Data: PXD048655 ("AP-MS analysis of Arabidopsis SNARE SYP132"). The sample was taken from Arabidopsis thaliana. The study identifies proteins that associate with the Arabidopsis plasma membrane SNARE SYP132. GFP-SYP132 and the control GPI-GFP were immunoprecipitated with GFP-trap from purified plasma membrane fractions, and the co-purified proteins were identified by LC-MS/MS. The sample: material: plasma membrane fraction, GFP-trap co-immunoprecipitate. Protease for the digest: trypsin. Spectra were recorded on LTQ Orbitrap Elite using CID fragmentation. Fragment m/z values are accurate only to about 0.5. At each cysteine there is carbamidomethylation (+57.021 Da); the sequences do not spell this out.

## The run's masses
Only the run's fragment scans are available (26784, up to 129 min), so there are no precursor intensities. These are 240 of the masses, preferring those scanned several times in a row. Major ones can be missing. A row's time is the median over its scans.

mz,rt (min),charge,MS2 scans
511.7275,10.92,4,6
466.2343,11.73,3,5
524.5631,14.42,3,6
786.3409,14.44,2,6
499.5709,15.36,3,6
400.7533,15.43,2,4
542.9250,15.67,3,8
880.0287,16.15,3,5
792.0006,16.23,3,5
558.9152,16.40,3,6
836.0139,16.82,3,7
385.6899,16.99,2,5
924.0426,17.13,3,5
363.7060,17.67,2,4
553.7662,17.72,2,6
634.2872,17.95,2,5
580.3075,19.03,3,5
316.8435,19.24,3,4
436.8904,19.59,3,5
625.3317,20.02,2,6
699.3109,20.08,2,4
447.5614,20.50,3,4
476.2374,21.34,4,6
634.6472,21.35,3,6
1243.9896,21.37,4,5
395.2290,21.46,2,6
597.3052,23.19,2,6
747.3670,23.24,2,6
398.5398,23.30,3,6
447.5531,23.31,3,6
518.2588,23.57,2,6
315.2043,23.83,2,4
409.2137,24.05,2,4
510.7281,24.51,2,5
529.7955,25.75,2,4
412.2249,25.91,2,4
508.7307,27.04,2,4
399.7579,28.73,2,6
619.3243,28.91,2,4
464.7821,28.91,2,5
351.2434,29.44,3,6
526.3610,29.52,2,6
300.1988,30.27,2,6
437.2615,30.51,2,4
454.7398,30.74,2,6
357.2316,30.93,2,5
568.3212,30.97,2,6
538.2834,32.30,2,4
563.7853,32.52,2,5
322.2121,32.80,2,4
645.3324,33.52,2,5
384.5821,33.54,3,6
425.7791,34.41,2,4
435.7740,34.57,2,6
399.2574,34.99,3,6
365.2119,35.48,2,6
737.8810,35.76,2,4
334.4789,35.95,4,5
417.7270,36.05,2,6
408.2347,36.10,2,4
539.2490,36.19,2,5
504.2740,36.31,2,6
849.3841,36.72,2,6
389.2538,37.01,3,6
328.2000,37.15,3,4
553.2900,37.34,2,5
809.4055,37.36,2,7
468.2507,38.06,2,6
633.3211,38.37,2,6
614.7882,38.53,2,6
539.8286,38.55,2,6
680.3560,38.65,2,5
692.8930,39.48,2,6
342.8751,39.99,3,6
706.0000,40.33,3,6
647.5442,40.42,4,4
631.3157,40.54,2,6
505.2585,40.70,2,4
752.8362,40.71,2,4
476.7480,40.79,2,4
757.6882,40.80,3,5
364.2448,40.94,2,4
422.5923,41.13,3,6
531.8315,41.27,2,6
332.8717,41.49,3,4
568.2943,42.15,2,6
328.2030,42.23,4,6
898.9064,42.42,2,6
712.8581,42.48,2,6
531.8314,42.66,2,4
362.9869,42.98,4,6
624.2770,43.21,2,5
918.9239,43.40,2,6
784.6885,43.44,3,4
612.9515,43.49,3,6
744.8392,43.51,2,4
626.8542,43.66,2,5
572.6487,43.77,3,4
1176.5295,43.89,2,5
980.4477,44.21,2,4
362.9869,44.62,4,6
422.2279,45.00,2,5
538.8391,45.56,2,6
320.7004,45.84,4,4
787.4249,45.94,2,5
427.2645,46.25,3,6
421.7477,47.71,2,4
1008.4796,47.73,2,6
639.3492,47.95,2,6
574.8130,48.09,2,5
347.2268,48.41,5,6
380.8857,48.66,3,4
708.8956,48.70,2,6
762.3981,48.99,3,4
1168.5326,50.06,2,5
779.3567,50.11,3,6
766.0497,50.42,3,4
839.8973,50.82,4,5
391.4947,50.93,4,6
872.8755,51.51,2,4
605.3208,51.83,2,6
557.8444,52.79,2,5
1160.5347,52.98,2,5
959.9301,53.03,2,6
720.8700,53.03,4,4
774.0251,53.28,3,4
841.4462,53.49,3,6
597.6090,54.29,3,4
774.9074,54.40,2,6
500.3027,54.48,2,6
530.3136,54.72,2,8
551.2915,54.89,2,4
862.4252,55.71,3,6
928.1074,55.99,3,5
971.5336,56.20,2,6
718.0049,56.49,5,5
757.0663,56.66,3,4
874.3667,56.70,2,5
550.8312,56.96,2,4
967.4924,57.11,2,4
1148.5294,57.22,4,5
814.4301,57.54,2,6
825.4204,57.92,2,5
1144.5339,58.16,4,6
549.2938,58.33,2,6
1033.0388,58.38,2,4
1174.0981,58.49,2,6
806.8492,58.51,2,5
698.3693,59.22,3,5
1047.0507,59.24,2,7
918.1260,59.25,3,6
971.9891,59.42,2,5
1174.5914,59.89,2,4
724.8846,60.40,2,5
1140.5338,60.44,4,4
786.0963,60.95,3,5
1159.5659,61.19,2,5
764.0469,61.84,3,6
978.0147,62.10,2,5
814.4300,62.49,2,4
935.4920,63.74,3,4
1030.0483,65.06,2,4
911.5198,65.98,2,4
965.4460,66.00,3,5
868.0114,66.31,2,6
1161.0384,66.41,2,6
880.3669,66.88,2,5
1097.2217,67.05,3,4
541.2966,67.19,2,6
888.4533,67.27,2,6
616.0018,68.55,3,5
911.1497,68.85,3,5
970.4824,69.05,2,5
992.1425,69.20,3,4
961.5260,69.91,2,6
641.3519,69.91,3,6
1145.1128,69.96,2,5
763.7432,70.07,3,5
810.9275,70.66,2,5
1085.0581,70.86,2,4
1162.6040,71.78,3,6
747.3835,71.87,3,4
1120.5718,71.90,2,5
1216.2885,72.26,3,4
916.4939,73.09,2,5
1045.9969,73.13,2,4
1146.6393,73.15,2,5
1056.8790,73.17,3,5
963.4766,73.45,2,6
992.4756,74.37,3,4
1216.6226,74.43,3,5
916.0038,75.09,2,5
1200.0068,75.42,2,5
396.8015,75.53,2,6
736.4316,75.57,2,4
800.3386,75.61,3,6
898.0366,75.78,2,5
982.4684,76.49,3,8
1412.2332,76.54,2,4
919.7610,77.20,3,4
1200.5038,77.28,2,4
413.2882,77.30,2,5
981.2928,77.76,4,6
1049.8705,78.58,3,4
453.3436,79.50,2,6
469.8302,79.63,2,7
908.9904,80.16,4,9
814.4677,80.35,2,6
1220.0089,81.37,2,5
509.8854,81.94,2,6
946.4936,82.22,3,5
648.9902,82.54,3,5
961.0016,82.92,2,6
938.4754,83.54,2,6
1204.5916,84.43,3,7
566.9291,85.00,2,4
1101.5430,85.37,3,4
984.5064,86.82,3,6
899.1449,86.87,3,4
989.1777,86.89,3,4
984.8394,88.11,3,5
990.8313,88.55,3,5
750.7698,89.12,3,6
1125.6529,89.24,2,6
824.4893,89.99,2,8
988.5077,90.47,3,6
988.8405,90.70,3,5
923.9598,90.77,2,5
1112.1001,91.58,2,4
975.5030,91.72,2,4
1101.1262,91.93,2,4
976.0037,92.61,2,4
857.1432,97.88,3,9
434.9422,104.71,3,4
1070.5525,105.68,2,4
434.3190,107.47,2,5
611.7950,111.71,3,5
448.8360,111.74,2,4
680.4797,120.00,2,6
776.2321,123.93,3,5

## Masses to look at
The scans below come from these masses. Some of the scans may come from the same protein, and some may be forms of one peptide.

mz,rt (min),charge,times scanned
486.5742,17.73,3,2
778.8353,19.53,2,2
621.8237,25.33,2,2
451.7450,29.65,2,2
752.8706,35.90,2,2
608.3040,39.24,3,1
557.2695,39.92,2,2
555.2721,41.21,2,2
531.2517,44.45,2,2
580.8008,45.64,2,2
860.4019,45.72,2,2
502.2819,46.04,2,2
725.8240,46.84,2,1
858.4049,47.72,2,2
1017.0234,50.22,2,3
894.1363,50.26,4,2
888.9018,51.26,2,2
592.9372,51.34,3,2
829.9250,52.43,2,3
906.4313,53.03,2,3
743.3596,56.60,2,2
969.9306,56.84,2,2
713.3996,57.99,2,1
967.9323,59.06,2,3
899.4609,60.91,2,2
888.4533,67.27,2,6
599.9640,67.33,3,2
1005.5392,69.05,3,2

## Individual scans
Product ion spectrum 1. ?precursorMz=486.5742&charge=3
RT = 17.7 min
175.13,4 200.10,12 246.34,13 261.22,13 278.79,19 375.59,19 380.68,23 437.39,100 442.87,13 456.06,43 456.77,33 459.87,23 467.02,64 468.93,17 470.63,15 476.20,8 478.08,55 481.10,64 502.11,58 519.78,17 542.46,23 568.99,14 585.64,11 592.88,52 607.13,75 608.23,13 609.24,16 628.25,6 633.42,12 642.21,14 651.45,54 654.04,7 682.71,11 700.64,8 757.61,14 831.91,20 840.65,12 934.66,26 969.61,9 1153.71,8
Explained peaks: 175.13 [y(1)+]; 246.34 [y(2)+]; 380.68 [y(6)++]; 437.39 [y(7)++]; 456.06 [b(4)+]; 476.20 [b(8)-NH3++ or b(8)-H2O++]; 502.11 [y(8)++]; 542.46 [b(9)++]; 607.13 [b(10)++]; 628.25 [y(5)-H2O+]; 633.42 [b(11)-H2O++]; 642.21 [b(11)++ or y(11)-H2O++]; 651.45 [y(11)++]
Match: RSPDENIRDEAR
Confidence: 0.99

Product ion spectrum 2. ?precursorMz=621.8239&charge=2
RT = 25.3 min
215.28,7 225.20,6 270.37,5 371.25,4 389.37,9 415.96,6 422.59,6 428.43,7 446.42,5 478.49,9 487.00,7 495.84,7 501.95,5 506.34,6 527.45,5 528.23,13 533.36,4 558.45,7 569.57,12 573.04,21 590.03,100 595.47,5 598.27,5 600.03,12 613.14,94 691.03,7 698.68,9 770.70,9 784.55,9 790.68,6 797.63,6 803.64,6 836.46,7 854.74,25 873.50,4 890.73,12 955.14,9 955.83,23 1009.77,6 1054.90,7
Explained peaks: 270.37 [b(3)-H2O+]; 389.37 [b(4)+]; 422.59 [y(3)+]; 428.43 [b(5)-H2O+]; 446.42 [b(5)+]; 478.49 [y(8)++]; 527.45 [b(6)-H2O+]; 528.23 [y(9)++]; 569.57 [y(4)+]; 613.14 [precursor-H2O++]; 698.68 [y(5)+]; 797.63 [y(6)+]; 803.64 [b(8)-H2O+]; 854.74 [y(7)+]; 955.83 [y(8)+]; 1054.90 [y(9)+]
Match: STVTGVEM(+15.99)FKK
Confidence: 0.99

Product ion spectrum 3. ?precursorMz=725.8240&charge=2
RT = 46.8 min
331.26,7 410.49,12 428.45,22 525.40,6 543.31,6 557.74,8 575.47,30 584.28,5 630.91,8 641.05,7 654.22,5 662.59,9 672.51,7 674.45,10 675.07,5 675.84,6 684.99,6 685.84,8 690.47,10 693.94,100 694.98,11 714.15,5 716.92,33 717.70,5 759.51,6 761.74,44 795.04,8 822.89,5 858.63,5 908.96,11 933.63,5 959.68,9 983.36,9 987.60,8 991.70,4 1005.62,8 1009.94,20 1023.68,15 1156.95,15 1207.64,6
Explained peaks: 331.26 [y(3)+]; 410.49 [y(4)-H2O+]; 428.45 [y(4)+]; 525.40 [b(4)-H2O+]; 543.31 [b(4)+]; 575.47 [y(5)+]; 662.59 [a(5)+]; 672.51 [b(5)-H2O+]; 674.45 [y(6)+]; 690.47 [b(5)+]; 716.92 [precursor-H2O++]; 759.51 [b(6)-H2O+]; 761.74 [y(7)+]; 858.63 [b(7)-H2O+]; 908.96 [y(8)+]; 991.70 [y(9)-H2O+]; 1005.62 [b(8)-H2O+]; 1009.94 [y(9)+]; 1023.68 [b(8)+]; 1156.95 [y(10)+]; 1207.64 [b(10)+]
Match: M(+31.99)MM(+15.99)TFSVFPSPK
Confidence: 0.40
Other possibilities: MM(+31.99)M(+15.99)TFSVFPSPK (0.35); M(+31.99)M(+15.99)MTFSVFPSPK (0.10)

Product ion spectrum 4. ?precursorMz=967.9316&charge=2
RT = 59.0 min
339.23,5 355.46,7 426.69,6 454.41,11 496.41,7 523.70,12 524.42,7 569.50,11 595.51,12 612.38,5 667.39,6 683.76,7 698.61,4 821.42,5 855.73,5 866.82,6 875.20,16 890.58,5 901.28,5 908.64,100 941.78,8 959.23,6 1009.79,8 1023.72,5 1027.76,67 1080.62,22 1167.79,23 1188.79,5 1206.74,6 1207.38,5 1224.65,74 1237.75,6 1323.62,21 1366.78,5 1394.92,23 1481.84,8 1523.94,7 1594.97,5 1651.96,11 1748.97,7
Explained peaks: 454.41 [y(3)+]; 524.42 [b(5)-NH3+]; 569.50 [y(4)+]; 595.51 [b(6)-NH3+]; 612.38 [b(6)+]; 698.61 [y(5)+]; 855.73 [b(9)+]; 875.20 [y(17)++]; 890.58 [y(7)-H2O+]; 908.64 [y(7)+]; 959.23 [precursor-H2O++]; 1009.79 [b(11)-H2O+]; 1023.72 [y(8)+]; 1027.76 [b(11)+]; 1080.62 [y(9)+]; 1167.79 [y(10)+]; 1206.74 [y(11)-H2O+]; 1224.65 [y(11)+]; 1237.75 [b(13)+]; 1323.62 [y(12)+]; 1366.78 [b(14)+]; 1394.92 [y(13)+]; 1481.84 [b(15)+]; 1523.94 [y(14)+]; 1594.97 [y(15)+]; 1651.96 [y(16)+]; 1748.97 [y(17)+]
Match: WPGAEAVGSGDPLEDFCK
Confidence: 0.99

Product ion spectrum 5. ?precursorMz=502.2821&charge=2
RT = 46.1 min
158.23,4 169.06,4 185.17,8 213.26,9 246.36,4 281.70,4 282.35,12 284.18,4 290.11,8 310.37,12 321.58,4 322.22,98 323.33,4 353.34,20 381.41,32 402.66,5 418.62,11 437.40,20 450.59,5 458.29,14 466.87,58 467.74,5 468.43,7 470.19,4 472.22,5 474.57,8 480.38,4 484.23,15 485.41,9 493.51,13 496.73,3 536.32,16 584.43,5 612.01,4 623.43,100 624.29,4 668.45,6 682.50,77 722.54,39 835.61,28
Explained peaks: 158.23 [y(1)-NH3+]; 282.35 [b(3)+]; 322.22 [y(2)+]; 381.41 [b(4)+]; 418.62 [y(7)++]; 437.40 [y(3)+]; 466.87 [y(8)++]; 468.43 [b(5)+]; 493.51 [precursor-H2O++]; 536.32 [y(4)+]; 623.43 [y(5)+]; 624.29 [y(5)+ M+1]; 682.50 [b(7)+]; 722.54 [y(6)+]; 835.61 [y(7)+]
Match: APLVSVDFR
Confidence: 0.99

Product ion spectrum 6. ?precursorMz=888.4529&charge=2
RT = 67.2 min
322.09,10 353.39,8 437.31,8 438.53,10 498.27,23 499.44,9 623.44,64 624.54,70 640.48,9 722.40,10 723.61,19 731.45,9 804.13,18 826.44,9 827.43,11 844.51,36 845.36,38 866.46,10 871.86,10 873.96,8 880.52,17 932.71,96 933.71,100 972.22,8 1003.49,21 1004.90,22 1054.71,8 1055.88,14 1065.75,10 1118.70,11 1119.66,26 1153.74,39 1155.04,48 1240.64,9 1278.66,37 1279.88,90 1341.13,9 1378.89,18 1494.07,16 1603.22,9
Relative to scan 5, the neutral mass is about 772.34 Da heavier. Recurring here: scan 5's y(2)+, y(3)+, y(5)+ and y(6)+. Moved by the same mass: scan 5's b(3)+ to 1054.71 (b(10)+ here), b(4)+ to 1153.74 (b(11)+ here), b(5)+ to 1240.64 (b(12)+ here).
Explained peaks: 322.09 [y(2)+]; 437.31 [y(3)+]; 498.27 [b(5)+]; 499.44 [b(5)+ M+1]; 623.44 [y(5)+]; 640.48 [b(6)-H2O+]; 722.40 [y(6)+]; 826.44 [b(8)-H2O+]; 844.51 [b(8)+]; 932.71 [y(8)+]; 1003.49 [y(9)+]; 1054.71 [b(10)+]; 1118.70 [y(10)+]; 1153.74 [b(11)+]; 1240.64 [b(12)+]; 1278.66 [y(11)+]
Match: GILDVCDAPLVSVDFR
Confidence: 0.99

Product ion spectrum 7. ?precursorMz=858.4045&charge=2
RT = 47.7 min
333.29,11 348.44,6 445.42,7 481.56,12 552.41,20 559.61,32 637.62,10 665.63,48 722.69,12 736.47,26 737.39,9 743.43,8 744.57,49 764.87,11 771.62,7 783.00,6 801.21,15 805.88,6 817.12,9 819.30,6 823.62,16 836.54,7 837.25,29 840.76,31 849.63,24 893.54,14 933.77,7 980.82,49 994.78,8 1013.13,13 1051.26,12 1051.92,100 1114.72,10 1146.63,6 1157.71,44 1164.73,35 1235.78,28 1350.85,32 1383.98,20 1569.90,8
Explained peaks: 333.29 [y(2)+]; 348.44 [b(3)-H2O+]; 445.42 [y(3)-NH3+]; 481.56 [b(4)+]; 552.41 [b(5)+]; 559.61 [y(4)+]; 637.62 [a(6)+]; 665.63 [b(6)+]; 722.69 [y(5)+]; 736.47 [b(7)+]; 737.39 [b(7)+ M+1]; 744.57 [y(13)++]; 801.21 [y(14)++]; 823.62 [b(8)+]; 836.54 [y(6)+]; 849.63 [precursor-H2O++]; 893.54 [y(7)+]; 980.82 [y(8)+]; 994.78 [b(10)+]; 1051.92 [y(9)+]; 1146.63 [y(10)-H2O+]; 1157.71 [b(11)+]; 1164.73 [y(10)+]; 1235.78 [y(11)+]; 1350.85 [y(12)+]; 1383.98 [b(13)+]; 1569.90 [b(14)+]
Match: DLHDAIASGNYPEWK
Confidence: 0.99

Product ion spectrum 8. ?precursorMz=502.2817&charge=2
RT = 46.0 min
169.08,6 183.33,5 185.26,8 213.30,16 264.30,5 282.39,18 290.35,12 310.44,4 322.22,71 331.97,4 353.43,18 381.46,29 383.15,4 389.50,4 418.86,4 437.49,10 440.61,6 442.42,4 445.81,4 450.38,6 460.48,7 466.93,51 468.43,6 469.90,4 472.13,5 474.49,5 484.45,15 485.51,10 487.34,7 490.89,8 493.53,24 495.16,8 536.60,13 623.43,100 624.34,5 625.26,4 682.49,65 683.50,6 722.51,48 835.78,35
The same precursor as scan 5 and at about the same time. The peaks in common include that scan's b(7)+, y(2)+, y(3)+, y(4)+, y(5)+, y(6)+, y(7)+ and y(8)++.
Explained peaks: 169.08 [b(2)+]; 264.30 [b(3)-H2O+]; 282.39 [b(3)+]; 322.22 [y(2)+]; 381.46 [b(4)+]; 437.49 [y(3)+]; 450.38 [b(5)-H2O+]; 466.93 [y(8)++]; 468.43 [b(5)+]; 493.53 [precursor-H2O++]; 536.60 [y(4)+]; 623.43 [y(5)+]; 624.34 [y(5)+ M+1]; 682.49 [b(7)+]; 683.50 [b(7)+ M+1]; 722.51 [y(6)+]; 835.78 [y(7)+]
Match: APLVSVDFR
Confidence: 0.99

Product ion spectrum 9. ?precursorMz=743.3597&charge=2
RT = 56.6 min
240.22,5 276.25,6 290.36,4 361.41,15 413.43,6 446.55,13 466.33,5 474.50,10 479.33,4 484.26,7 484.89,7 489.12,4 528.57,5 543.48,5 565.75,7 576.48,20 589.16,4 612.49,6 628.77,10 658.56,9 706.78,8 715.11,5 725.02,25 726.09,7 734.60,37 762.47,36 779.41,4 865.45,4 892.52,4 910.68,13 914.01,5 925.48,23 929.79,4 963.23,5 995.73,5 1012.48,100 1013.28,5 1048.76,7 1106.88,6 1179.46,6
Explained peaks: 290.36 [y(2)+]; 361.41 [y(3)+ or b(3)+]; 446.55 [a(4)+]; 474.50 [b(4)+]; 543.48 [b(5)-H2O+]; 576.48 [y(5)+]; 658.56 [y(10)++]; 715.11 [y(11)++]; 734.60 [precursor-H2O++]; 762.47 [y(6)+]; 910.68 [b(7)+]; 925.48 [y(7)+]; 1012.48 [y(8)+]; 1013.28 [y(8)+ M+1]
Match: GIW(+3.99)ISYWSQADR
Confidence: 0.85

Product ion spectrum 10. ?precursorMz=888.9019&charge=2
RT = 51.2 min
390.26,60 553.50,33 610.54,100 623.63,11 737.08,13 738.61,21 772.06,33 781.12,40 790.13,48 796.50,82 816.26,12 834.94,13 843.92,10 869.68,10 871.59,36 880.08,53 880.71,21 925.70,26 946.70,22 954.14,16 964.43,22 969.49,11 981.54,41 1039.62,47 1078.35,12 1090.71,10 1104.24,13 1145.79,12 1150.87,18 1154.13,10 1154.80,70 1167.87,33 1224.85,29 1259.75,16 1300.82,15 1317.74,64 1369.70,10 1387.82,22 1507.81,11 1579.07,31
Explained peaks: 390.26 [y(3)+]; 553.50 [y(4)+]; 610.54 [y(5)+]; 623.63 [b(5)+]; 738.61 [b(6)+]; 790.13 [y(12)++]; 796.50 [y(6)+]; 880.08 [precursor-H2O++]; 925.70 [y(7)+]; 981.54 [b(8)+]; 1039.62 [y(8)+]; 1154.80 [y(9)+]; 1167.87 [b(9)+]; 1224.85 [b(10)+]; 1300.82 [y(10)-NH3+]; 1317.74 [y(10)+]; 1369.70 [b(11)-H2O+]; 1387.82 [b(11)+]; 1507.81 [y(11)+]; 1579.07 [y(12)+]
Match: VVAW(+3.99)YDNEWGYSQR
Confidence: 0.90

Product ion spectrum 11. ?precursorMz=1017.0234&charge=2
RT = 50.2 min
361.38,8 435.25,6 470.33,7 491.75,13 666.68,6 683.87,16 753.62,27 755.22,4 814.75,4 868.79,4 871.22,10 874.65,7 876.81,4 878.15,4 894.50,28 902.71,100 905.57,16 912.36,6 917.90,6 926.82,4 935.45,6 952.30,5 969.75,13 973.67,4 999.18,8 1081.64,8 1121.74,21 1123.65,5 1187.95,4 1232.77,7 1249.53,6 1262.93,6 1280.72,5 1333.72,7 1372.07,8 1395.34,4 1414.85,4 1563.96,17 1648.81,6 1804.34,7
Explained peaks: 470.33 [y(3)+]; 666.68 [y(5)+]; 753.62 [y(6)+]; 894.50 [b(9)-H2O+]; 902.71 [y(17)++]; 969.75 [b(10)+]; 1121.74 [y(10)+]; 1232.77 [y(11)-NH3+]; 1262.93 [b(13)-H2O+]; 1280.72 [b(13)+]; 1563.96 [b(16)+]
Match: TQPSLSGLQGPTISPVYCK
Confidence: 0.90

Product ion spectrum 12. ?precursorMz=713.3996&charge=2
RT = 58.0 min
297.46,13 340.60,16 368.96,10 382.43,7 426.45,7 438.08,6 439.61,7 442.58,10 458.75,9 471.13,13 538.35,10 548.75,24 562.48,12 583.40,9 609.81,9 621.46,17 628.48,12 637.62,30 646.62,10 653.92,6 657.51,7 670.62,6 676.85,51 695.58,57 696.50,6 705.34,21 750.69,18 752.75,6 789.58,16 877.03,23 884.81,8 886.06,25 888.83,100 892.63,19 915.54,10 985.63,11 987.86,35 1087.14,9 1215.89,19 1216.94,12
Explained peaks: 439.61 [b(4)+]; 562.48 [y(6)+]; 637.62 [b(6)+]; 750.69 [b(7)+]; 789.58 [y(8)+]; 888.83 [y(9)+]; 987.86 [y(10)+]; 1215.89 [y(12)+]; 1216.94 [y(12)+ M+1]
Match: PLEVVVLNDSGGVK
Confidence: 0.99

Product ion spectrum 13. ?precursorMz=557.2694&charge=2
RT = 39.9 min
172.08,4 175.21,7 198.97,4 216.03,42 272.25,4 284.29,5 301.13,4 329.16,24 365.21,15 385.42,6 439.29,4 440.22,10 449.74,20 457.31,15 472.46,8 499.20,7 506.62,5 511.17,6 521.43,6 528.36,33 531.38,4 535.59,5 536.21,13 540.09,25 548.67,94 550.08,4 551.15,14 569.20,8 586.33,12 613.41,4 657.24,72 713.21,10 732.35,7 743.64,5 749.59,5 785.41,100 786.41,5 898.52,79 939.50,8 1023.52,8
Explained peaks: 175.21 [y(1)+]; 198.97 [b(2)-NH3+]; 216.03 [b(2)+]; 301.13 [a(3)+]; 329.16 [b(3)+ or y(4)++]; 365.21 [y(2)+]; 439.29 [b(4)-H2O+]; 440.22 [b(4)-NH3+]; 449.74 [y(6)++]; 457.31 [b(4)+]; 528.36 [y(3)+]; 548.67 [precursor-H2O++]; 586.33 [b(5)+]; 657.24 [y(4)+]; 732.35 [b(6)-NH3+]; 749.59 [b(6)+]; 785.41 [y(5)+]; 786.41 [y(5)+ M+1]; 898.52 [y(6)+]; 939.50 [b(7)+]
Match: TNIQEYW(+3.99)R
Confidence: 0.90

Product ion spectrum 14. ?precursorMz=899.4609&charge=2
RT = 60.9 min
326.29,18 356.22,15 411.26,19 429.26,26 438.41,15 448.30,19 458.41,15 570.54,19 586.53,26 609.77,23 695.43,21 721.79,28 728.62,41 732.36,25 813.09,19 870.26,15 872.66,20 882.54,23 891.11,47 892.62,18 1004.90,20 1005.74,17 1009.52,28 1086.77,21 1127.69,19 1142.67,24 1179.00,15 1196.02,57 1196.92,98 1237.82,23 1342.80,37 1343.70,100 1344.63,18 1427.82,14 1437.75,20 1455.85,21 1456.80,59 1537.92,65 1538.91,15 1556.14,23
Explained peaks: none made
Match: no reliable match

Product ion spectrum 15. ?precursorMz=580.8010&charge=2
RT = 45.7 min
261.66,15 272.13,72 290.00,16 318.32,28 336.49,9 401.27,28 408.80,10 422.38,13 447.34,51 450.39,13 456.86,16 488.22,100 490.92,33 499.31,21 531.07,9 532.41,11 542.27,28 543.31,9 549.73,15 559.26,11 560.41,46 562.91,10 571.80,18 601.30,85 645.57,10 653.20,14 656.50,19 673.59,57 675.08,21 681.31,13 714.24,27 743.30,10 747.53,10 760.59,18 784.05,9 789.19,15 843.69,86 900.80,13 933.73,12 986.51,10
Explained peaks: 272.13 [y(2)+]; 318.32 [b(2)+]; 401.27 [y(3)+]; 422.38 [y(7)++]; 447.34 [b(3)+]; 488.22 [y(4)+]; 542.27 [b(4)-H2O+]; 543.31 [b(4)-H2O+ M+1]; 560.41 [b(4)+]; 571.80 [precursor-H2O++]; 601.30 [y(5)+]; 673.59 [b(5)+]; 760.59 [b(6)+]; 843.69 [y(7)+]; 986.51 [b(8)+]
Match: W(+31.99)VEILSEPR
Confidence: 0.90

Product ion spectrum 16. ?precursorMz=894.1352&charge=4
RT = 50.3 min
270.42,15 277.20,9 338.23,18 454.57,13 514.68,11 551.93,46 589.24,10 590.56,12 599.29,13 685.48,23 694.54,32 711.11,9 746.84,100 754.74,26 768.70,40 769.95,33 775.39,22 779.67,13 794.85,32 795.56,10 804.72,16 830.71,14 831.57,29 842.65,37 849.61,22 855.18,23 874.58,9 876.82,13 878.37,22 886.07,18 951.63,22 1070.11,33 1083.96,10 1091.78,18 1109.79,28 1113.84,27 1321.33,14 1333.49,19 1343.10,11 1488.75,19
Explained peaks: none made
Match: no reliable match

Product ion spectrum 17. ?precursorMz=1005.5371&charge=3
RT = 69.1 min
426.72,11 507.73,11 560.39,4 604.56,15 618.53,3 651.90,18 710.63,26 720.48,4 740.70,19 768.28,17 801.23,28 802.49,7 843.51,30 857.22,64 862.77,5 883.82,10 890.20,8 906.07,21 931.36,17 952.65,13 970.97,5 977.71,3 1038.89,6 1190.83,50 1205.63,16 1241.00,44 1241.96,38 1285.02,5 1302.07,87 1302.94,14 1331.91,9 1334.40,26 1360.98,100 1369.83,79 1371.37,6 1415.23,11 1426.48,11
Explained peaks: 618.53 [b(6)-NH3+]; 651.90 [y(12)++]; 768.28 [y(14)-H2O++]; 857.22 [b(15)++]; 883.82 [b(8)+]; 890.20 [y(24)+++]; 1190.83 [y(21)++]; 1205.63 [y(11)+]; 1241.00 [y(22)++]; 1285.02 [y(12)-H2O+]; 1334.40 [y(24)++]; 1360.98 [y(25)-H2O++]; 1369.83 [y(25)++]
Match: YLAGETFTLTDLHHIPAIQ(+0.98)YLLGTPTK
Confidence: 0.70

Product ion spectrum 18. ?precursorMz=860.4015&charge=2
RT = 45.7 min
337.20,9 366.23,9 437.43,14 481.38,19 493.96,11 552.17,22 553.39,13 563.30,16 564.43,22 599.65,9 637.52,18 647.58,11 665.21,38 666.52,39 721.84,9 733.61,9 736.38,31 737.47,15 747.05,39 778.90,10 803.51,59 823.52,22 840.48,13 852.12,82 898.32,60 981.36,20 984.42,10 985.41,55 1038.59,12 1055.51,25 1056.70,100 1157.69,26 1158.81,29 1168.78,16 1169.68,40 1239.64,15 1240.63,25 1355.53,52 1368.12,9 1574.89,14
Compared with scan 7, the neutral mass is about 3.99 Da heavier. Recurring here: that scan's b(4)+, b(5)+, b(6)+, b(7)+, b(8)+ and b(11)+. Shifted by that mass: scan 7's y(2)+ to 337.20, y(4)+ to 563.30, y(6)+ to 840.48, y(8)+ to 984.42, y(9)+ to 1055.51.
Explained peaks: 337.20 [y(2)+]; 366.23 [b(3)+]; 481.38 [b(4)+]; 552.17 [b(5)+]; 563.30 [y(4)+]; 637.52 [a(6)+]; 665.21 [b(6)+]; 736.38 [b(7)+]; 737.47 [b(7)+ M+1]; 823.52 [b(8)+]; 840.48 [y(6)+]; 984.42 [y(8)+]; 1038.59 [y(9)-NH3+]; 1055.51 [y(9)+]; 1157.69 [b(11)+]; 1168.78 [y(10)+]; 1239.64 [y(11)+]
Match: DLHDAIASGNYPEW(+3.99)K
Confidence: 0.90

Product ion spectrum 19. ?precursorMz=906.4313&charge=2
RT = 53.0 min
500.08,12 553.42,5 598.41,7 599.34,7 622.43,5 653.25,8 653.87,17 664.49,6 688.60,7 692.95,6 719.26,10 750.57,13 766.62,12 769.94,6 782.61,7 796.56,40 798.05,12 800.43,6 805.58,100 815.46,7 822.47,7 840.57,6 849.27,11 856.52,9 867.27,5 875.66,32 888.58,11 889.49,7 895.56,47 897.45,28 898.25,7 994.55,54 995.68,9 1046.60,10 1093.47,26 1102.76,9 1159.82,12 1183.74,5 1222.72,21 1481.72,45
Explained peaks: 653.25 [y(5)+]; 719.26 [b(7)+]; 766.62 [y(6)+]; 796.56 [y(14)-H2O++]; 800.43 [b(8)-H2O+]; 805.58 [y(14)++]; 895.56 [y(7)+]; 897.45 [precursor-H2O++]; 994.55 [y(8)+]; 995.68 [y(8)+ M+1]; 1046.60 [b(10)+]; 1093.47 [y(9)+]; 1159.82 [b(11)+]; 1222.72 [y(10)+]; 1481.72 [y(13)+]
Match: TTQN(+0.98)GSEVVELTEFEK
Confidence: 0.95

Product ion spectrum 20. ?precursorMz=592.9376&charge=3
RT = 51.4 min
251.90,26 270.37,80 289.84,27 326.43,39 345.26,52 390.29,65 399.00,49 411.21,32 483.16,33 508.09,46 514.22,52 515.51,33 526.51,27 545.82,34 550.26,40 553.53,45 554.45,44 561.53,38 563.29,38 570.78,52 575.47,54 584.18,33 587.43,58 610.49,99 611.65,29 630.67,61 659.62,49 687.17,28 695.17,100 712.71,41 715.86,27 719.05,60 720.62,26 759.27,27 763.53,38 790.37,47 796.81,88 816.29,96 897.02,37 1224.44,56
Explained peaks: 270.37 [b(3)+]; 390.29 [y(3)+]; 399.00 [y(6)++]; 553.53 [y(4)+]; 575.47 [b(9)-H2O++]; 587.43 [precursor-H2O+++]; 610.49 [y(5)+]; 611.65 [y(5)+ M+1]; 659.62 [y(10)++]; 720.62 [b(6)-H2O+]
Match: VVAW(+3.99)YDNEWGYSQR
Confidence: 0.35

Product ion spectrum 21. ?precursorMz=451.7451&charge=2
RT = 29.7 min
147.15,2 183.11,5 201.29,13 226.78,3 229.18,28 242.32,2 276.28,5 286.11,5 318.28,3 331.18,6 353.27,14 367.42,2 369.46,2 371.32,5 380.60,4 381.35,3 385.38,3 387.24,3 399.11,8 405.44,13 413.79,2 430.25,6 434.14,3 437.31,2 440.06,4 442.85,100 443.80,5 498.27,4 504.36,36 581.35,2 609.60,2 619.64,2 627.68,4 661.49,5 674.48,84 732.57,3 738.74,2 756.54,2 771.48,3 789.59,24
Explained peaks: 147.15 [y(1)+]; 201.29 [a(2)+]; 229.18 [b(2)+]; 276.28 [y(2)+]; 286.11 [b(3)+]; 371.32 [a(4)+]; 381.35 [b(4)-H2O+]; 387.24 [y(3)-H2O+]; 405.44 [y(3)+]; 442.85 [precursor-H2O++]; 498.27 [b(5)+]; 504.36 [y(4)+]; 674.48 [y(6)+]; 756.54 [b(7)+]; 771.48 [y(7)-H2O+]; 789.59 [y(7)+]
Match: IDGLVEEK
Confidence: 0.99

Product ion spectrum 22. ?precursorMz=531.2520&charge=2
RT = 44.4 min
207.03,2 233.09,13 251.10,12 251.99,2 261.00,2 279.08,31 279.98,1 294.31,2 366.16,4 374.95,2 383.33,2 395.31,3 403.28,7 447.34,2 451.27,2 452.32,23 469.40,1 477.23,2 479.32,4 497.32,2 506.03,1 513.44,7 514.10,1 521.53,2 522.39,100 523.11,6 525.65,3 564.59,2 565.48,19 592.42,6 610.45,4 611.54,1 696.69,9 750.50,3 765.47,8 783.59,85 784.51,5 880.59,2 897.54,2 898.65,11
Explained peaks: 251.10 [a(2)+]; 279.08 [b(2)+]; 294.31 [y(2)+]; 366.16 [b(3)+]; 395.31 [y(3)+]; 452.32 [y(4)+]; 479.32 [b(4)-H2O+]; 497.32 [b(4)+]; 522.39 [precursor-H2O++]; 565.48 [y(5)+]; 592.42 [b(5)-H2O+]; 610.45 [b(5)+]; 611.54 [b(5)+ M+1]; 696.69 [y(6)+]; 750.50 [b(7)-H2O+]; 765.47 [y(7)-H2O+]; 783.59 [y(7)+]; 784.51 [y(7)+ M+1]; 880.59 [y(8)-H2O+]; 898.65 [y(8)+]
Match: YDSMLGTFK
Confidence: 0.99

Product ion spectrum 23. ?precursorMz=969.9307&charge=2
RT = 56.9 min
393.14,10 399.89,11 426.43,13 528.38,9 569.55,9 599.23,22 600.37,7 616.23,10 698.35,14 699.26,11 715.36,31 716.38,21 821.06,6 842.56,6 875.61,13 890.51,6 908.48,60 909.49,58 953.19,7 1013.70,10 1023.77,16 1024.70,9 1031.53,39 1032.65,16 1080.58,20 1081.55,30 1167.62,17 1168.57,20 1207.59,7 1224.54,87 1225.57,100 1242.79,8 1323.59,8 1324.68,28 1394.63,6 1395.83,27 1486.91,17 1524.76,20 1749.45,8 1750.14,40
Compared with scan 4, this peptide measures about 4.00 Da heavier. The peaks in common include scan 4's y(5)+, y(7)+, y(9)+, y(10)+, y(11)+, y(12)+ and y(13)+. Shifted by that mass: scan 4's b(6)+ to 616.23, b(11)+ to 1031.53.
Explained peaks: 616.23 [b(6)+]; 698.35 [y(5)+]; 715.36 [b(7)+]; 842.56 [b(9)-NH3+]; 890.51 [y(7)-H2O+]; 908.48 [y(7)+]; 1031.53 [b(11)+]; 1032.65 [b(11)+ M+1]; 1080.58 [y(9)+]; 1167.62 [y(10)+]; 1207.59 [y(11)-NH3+]; 1224.54 [y(11)+]; 1323.59 [y(12)+]; 1394.63 [y(13)+]
Match: W(+3.99)PGAEAVGSGDPLEDFCK
Confidence: 0.85

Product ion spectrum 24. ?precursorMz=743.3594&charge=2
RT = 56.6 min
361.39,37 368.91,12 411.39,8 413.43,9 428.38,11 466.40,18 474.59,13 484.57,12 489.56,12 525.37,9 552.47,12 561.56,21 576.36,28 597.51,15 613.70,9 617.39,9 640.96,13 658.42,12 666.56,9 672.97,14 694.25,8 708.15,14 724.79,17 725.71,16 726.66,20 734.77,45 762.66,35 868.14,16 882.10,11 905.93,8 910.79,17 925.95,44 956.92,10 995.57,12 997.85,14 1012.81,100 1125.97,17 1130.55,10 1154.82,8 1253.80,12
Same precursor as scan 9 and at about the same time. The peaks in common include that scan's b(4)+, b(7)+, y(5)+, y(6)+ and y(8)+.
Explained peaks: 361.39 [y(3)+ or b(3)+]; 474.59 [b(4)+]; 489.56 [y(4)+]; 561.56 [b(5)+]; 576.36 [y(5)+]; 724.79 [b(6)+]; 734.77 [precursor-H2O++]; 762.66 [y(6)+]; 910.79 [b(7)+]; 997.85 [b(8)+]; 1012.81 [y(8)+]; 1125.97 [y(9)+ or b(9)+]
Match: GIW(+3.99)ISYWSQADR
Confidence: 0.90

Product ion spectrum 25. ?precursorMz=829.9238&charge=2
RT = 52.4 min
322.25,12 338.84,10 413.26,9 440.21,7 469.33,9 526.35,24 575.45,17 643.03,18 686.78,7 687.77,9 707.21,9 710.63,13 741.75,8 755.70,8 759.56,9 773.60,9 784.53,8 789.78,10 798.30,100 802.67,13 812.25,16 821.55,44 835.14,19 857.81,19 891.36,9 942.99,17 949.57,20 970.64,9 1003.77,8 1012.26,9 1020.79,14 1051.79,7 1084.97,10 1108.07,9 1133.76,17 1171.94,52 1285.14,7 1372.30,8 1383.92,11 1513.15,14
Explained peaks: 413.26 [y(3)+]; 526.35 [y(4)+]; 575.45 [b(6)+]; 643.03 [y(11)++]; 686.78 [y(12)++]; 710.63 [y(6)+]; 773.60 [y(14)++]; 784.53 [b(8)-H2O+]; 802.67 [b(8)+]; 857.81 [y(7)+]; 949.57 [b(9)+]; 970.64 [y(8)+]; 1084.97 [y(9)+]; 1133.76 [b(11)+]; 1171.94 [y(10)+]; 1285.14 [y(11)+]; 1383.92 [b(13)+]; 1513.15 [b(14)+]
Match: (+42.01)-ASSSLSNLM(+15.99)LAIHEK
Confidence: 0.99

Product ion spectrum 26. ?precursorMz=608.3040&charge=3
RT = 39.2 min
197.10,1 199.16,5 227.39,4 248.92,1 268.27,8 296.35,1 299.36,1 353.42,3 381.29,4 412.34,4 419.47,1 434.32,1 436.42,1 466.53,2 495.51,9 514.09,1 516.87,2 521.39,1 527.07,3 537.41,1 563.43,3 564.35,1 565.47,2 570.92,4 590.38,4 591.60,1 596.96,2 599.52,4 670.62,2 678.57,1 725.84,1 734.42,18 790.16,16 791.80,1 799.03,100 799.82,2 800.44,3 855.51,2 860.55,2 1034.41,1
Explained peaks: 227.39 [b(2)+]; 516.87 [y(8)++]; 563.43 [y(4)+]; 564.35 [y(4)+ M+1]; 570.92 [y(15)+++]; 734.42 [y(13)++]; 790.16 [y(14)-H2O++]; 799.03 [y(14)++]
Match: LIEGAGHLPQEDW(+3.99)PEK
Confidence: 0.85

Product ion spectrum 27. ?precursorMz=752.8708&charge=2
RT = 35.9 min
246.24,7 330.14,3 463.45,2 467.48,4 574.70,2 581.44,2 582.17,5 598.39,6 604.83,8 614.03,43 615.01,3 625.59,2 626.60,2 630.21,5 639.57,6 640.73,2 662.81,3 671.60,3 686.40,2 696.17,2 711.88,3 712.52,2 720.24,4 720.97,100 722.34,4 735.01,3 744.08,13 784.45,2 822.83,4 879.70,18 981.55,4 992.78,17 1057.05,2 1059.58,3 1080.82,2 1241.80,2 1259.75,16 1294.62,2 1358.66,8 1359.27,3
Explained peaks: 246.24 [y(2)+]; 598.39 [a(5)+]; 604.83 [y(11)-H2O++]; 614.03 [y(11)++]; 626.60 [b(5)+]; 744.08 [precursor-H2O++]; 784.45 [b(7)+]; 879.70 [y(8)+]; 992.78 [y(9)+]; 1059.58 [b(9)+]; 1241.80 [b(11)-H2O+]; 1259.75 [b(11)+]; 1358.66 [b(12)+]
Match: YDSM(+15.99)LGTFKAEVK
Confidence: 0.99

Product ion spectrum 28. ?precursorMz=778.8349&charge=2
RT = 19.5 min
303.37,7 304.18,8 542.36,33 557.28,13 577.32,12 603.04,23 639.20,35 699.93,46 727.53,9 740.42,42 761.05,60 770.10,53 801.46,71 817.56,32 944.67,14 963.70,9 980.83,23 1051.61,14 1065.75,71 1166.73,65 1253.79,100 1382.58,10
Explained peaks: 304.18 [y(2)+]; 577.32 [y(5)+]; 699.93 [y(12)++]; 740.42 [y(6)+]; 770.10 [precursor-H2O++]; 817.56 [b(8)+]; 980.83 [b(9)+]; 1065.75 [y(9)+]; 1166.73 [y(10)+]; 1253.79 [b(12)+]; 1382.58 [b(13)+]
Match: GTMTTTHSYTGDQ(+0.98)R
Confidence: 0.98

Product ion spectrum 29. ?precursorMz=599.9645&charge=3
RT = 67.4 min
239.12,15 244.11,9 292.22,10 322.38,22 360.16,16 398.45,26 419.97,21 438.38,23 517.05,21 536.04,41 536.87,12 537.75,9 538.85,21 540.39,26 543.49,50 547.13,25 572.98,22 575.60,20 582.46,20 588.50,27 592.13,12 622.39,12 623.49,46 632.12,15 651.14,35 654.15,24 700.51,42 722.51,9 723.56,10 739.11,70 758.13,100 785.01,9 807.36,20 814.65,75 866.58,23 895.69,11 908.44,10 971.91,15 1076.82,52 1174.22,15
Relative to scan 6, this peptide measures about 21.98 Da heavier. Recurring here: that scan's y(2)+, y(5)+ and y(6)+. Shifted by that mass: scan 6's b(8)+ to 866.58, b(10)+ to 1076.82.
Explained peaks: 322.38 [y(2)+]; 398.45 [b(7)++]; 538.85 [b(10)++]; 588.50 [b(11)++]; 623.49 [y(5)+]; 632.12 [b(12)++]; 651.14 [y(11)++]; 700.51 [y(12)++]; 722.51 [y(6)+]; 739.11 [b(14)++]; 758.13 [y(13)++]; 814.65 [y(14)++]; 866.58 [b(8)+]; 1076.82 [b(10)+]
Match: GILDVCDAPLVSVDFR with a sodium ion in place of a proton (+21.982 Da) (unlocalised)
Confidence: 0.90

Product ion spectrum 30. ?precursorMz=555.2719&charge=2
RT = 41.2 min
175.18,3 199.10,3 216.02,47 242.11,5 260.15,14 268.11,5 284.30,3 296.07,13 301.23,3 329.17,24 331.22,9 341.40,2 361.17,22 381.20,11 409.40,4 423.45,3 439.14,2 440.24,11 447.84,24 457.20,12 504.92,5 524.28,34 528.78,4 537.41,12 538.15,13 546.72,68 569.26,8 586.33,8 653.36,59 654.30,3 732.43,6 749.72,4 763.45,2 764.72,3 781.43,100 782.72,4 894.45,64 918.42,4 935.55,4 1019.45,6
Against scan 13, the neutral mass is about 4.00 Da lighter. The peaks in common include that scan's b(2)+, b(4)+, b(5)+ and y(1)+. Shifted by that mass: that scan's b(7)+ to 935.55, y(2)+ to 361.17, y(3)+ to 524.28, y(4)+ to 653.36, y(5)+ to 781.43.
Explained peaks: 175.18 [y(1)+]; 199.10 [b(2)-NH3+]; 216.02 [b(2)+]; 301.23 [a(3)+]; 329.17 [b(3)+]; 361.17 [y(2)+]; 439.14 [b(4)-H2O+]; 440.24 [b(4)-NH3+]; 447.84 [y(6)++]; 457.20 [b(4)+]; 504.92 [y(7)++]; 524.28 [y(3)+]; 569.26 [b(5)-NH3+]; 586.33 [b(5)+]; 653.36 [y(4)+]; 654.30 [y(4)+ M+1]; 732.43 [b(6)-NH3+]; 763.45 [y(5)-H2O+]; 781.43 [y(5)+]; 894.45 [y(6)+]; 918.42 [b(7)-NH3+]; 935.55 [b(7)+]
Match: TNIQEYWR
Confidence: 0.99

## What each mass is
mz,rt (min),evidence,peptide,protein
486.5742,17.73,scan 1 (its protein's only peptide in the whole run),RSPDENIRDEAR,TS2 (rests on one peptide)
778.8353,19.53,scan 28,GTMTTTHSYTGDQ(+0.98)R,GAPB (or a close relative)
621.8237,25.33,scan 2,STVTGVEM(+15.99)FKK,TUFA
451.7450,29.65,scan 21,IDGLVEEK,SOT16
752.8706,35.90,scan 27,YDSM(+15.99)LGTFKAEVK,GAPB
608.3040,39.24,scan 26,LIEGAGHLPQEDW(+3.99)PEK,hypothetical protein (A0A178W824)
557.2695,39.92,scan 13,TNIQEYW(+3.99)R,CAT3
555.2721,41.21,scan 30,TNIQEYWR,CAT3
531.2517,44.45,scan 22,YDSMLGTFK,GAPB
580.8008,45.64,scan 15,W(+31.99)VEILSEPR,CAT3
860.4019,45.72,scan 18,DLHDAIASGNYPEW(+3.99)K,CAT3
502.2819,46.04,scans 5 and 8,APLVSVDFR,GAPB
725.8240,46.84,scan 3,M(+31.99)MM(+15.99)TFSVFPSPK (site uncertain),TUBB9 (or a close relative)
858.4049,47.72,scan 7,DLHDAIASGNYPEWK,CAT3
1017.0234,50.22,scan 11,TQPSLSGLQGPTISPVYCK,HISN1B
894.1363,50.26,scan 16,unassigned,-
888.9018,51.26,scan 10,VVAW(+3.99)YDNEWGYSQR,GAPB
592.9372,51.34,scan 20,VVAW(+3.99)YDNEWGYSQR (only a guess),"GAPB, if the peptide is right"
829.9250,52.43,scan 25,(+42.01)-ASSSLSNLM(+15.99)LAIHEK,BRO1
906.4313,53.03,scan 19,TTQN(+0.98)GSEVVELTEFEK,SOT16
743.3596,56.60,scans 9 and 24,GIW(+3.99)ISYWSQADR,CAT3
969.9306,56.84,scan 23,W(+3.99)PGAEAVGSGDPLEDFCK,GAPB
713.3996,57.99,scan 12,PLEVVVLNDSGGVK,GAPB
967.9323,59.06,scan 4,WPGAEAVGSGDPLEDFCK,GAPB
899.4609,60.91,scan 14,unassigned,-
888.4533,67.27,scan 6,GILDVCDAPLVSVDFR,GAPB
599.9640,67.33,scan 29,"GILDVCDAPLVSVDFR plus a sodium ion in place of a proton (+21.982 Da), site not determined",GAPB
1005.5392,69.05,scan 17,YLAGETFTLTDLHHIPAIQ(+0.98)YLLGTPTK (uncertain),"GSTF2, if the peptide is right"

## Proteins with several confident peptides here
- Scans 4, 5, 6, 8, 10, 12, 22, 23, 27, 28 and 29: 8 peptides of Glyceraldehyde-3-phosphate dehydrogenase GAPB, chloroplastic (GAPB, P25857). These scans cover residues 107-120, 128-140, 256-269, 355-370, 393-406 and 418-435 of its 447 residues. 1 of the peptides could also come from a close relative. Scan 20 may belong here too.
- Scans 7, 9, 13, 15, 18, 24 and 30: 4 peptides of Catalase-3 (CAT3, Q42547). These scans cover residues 164-171, 254-268, 450-458 and 465-476 of its 492 residues.
- Scans 19 and 21: 2 peptides of Cytosolic sulfotransferase 16 (SOT16, Q9C9D0). These scans cover residues 5-20 and 320-327 of its 338 residues.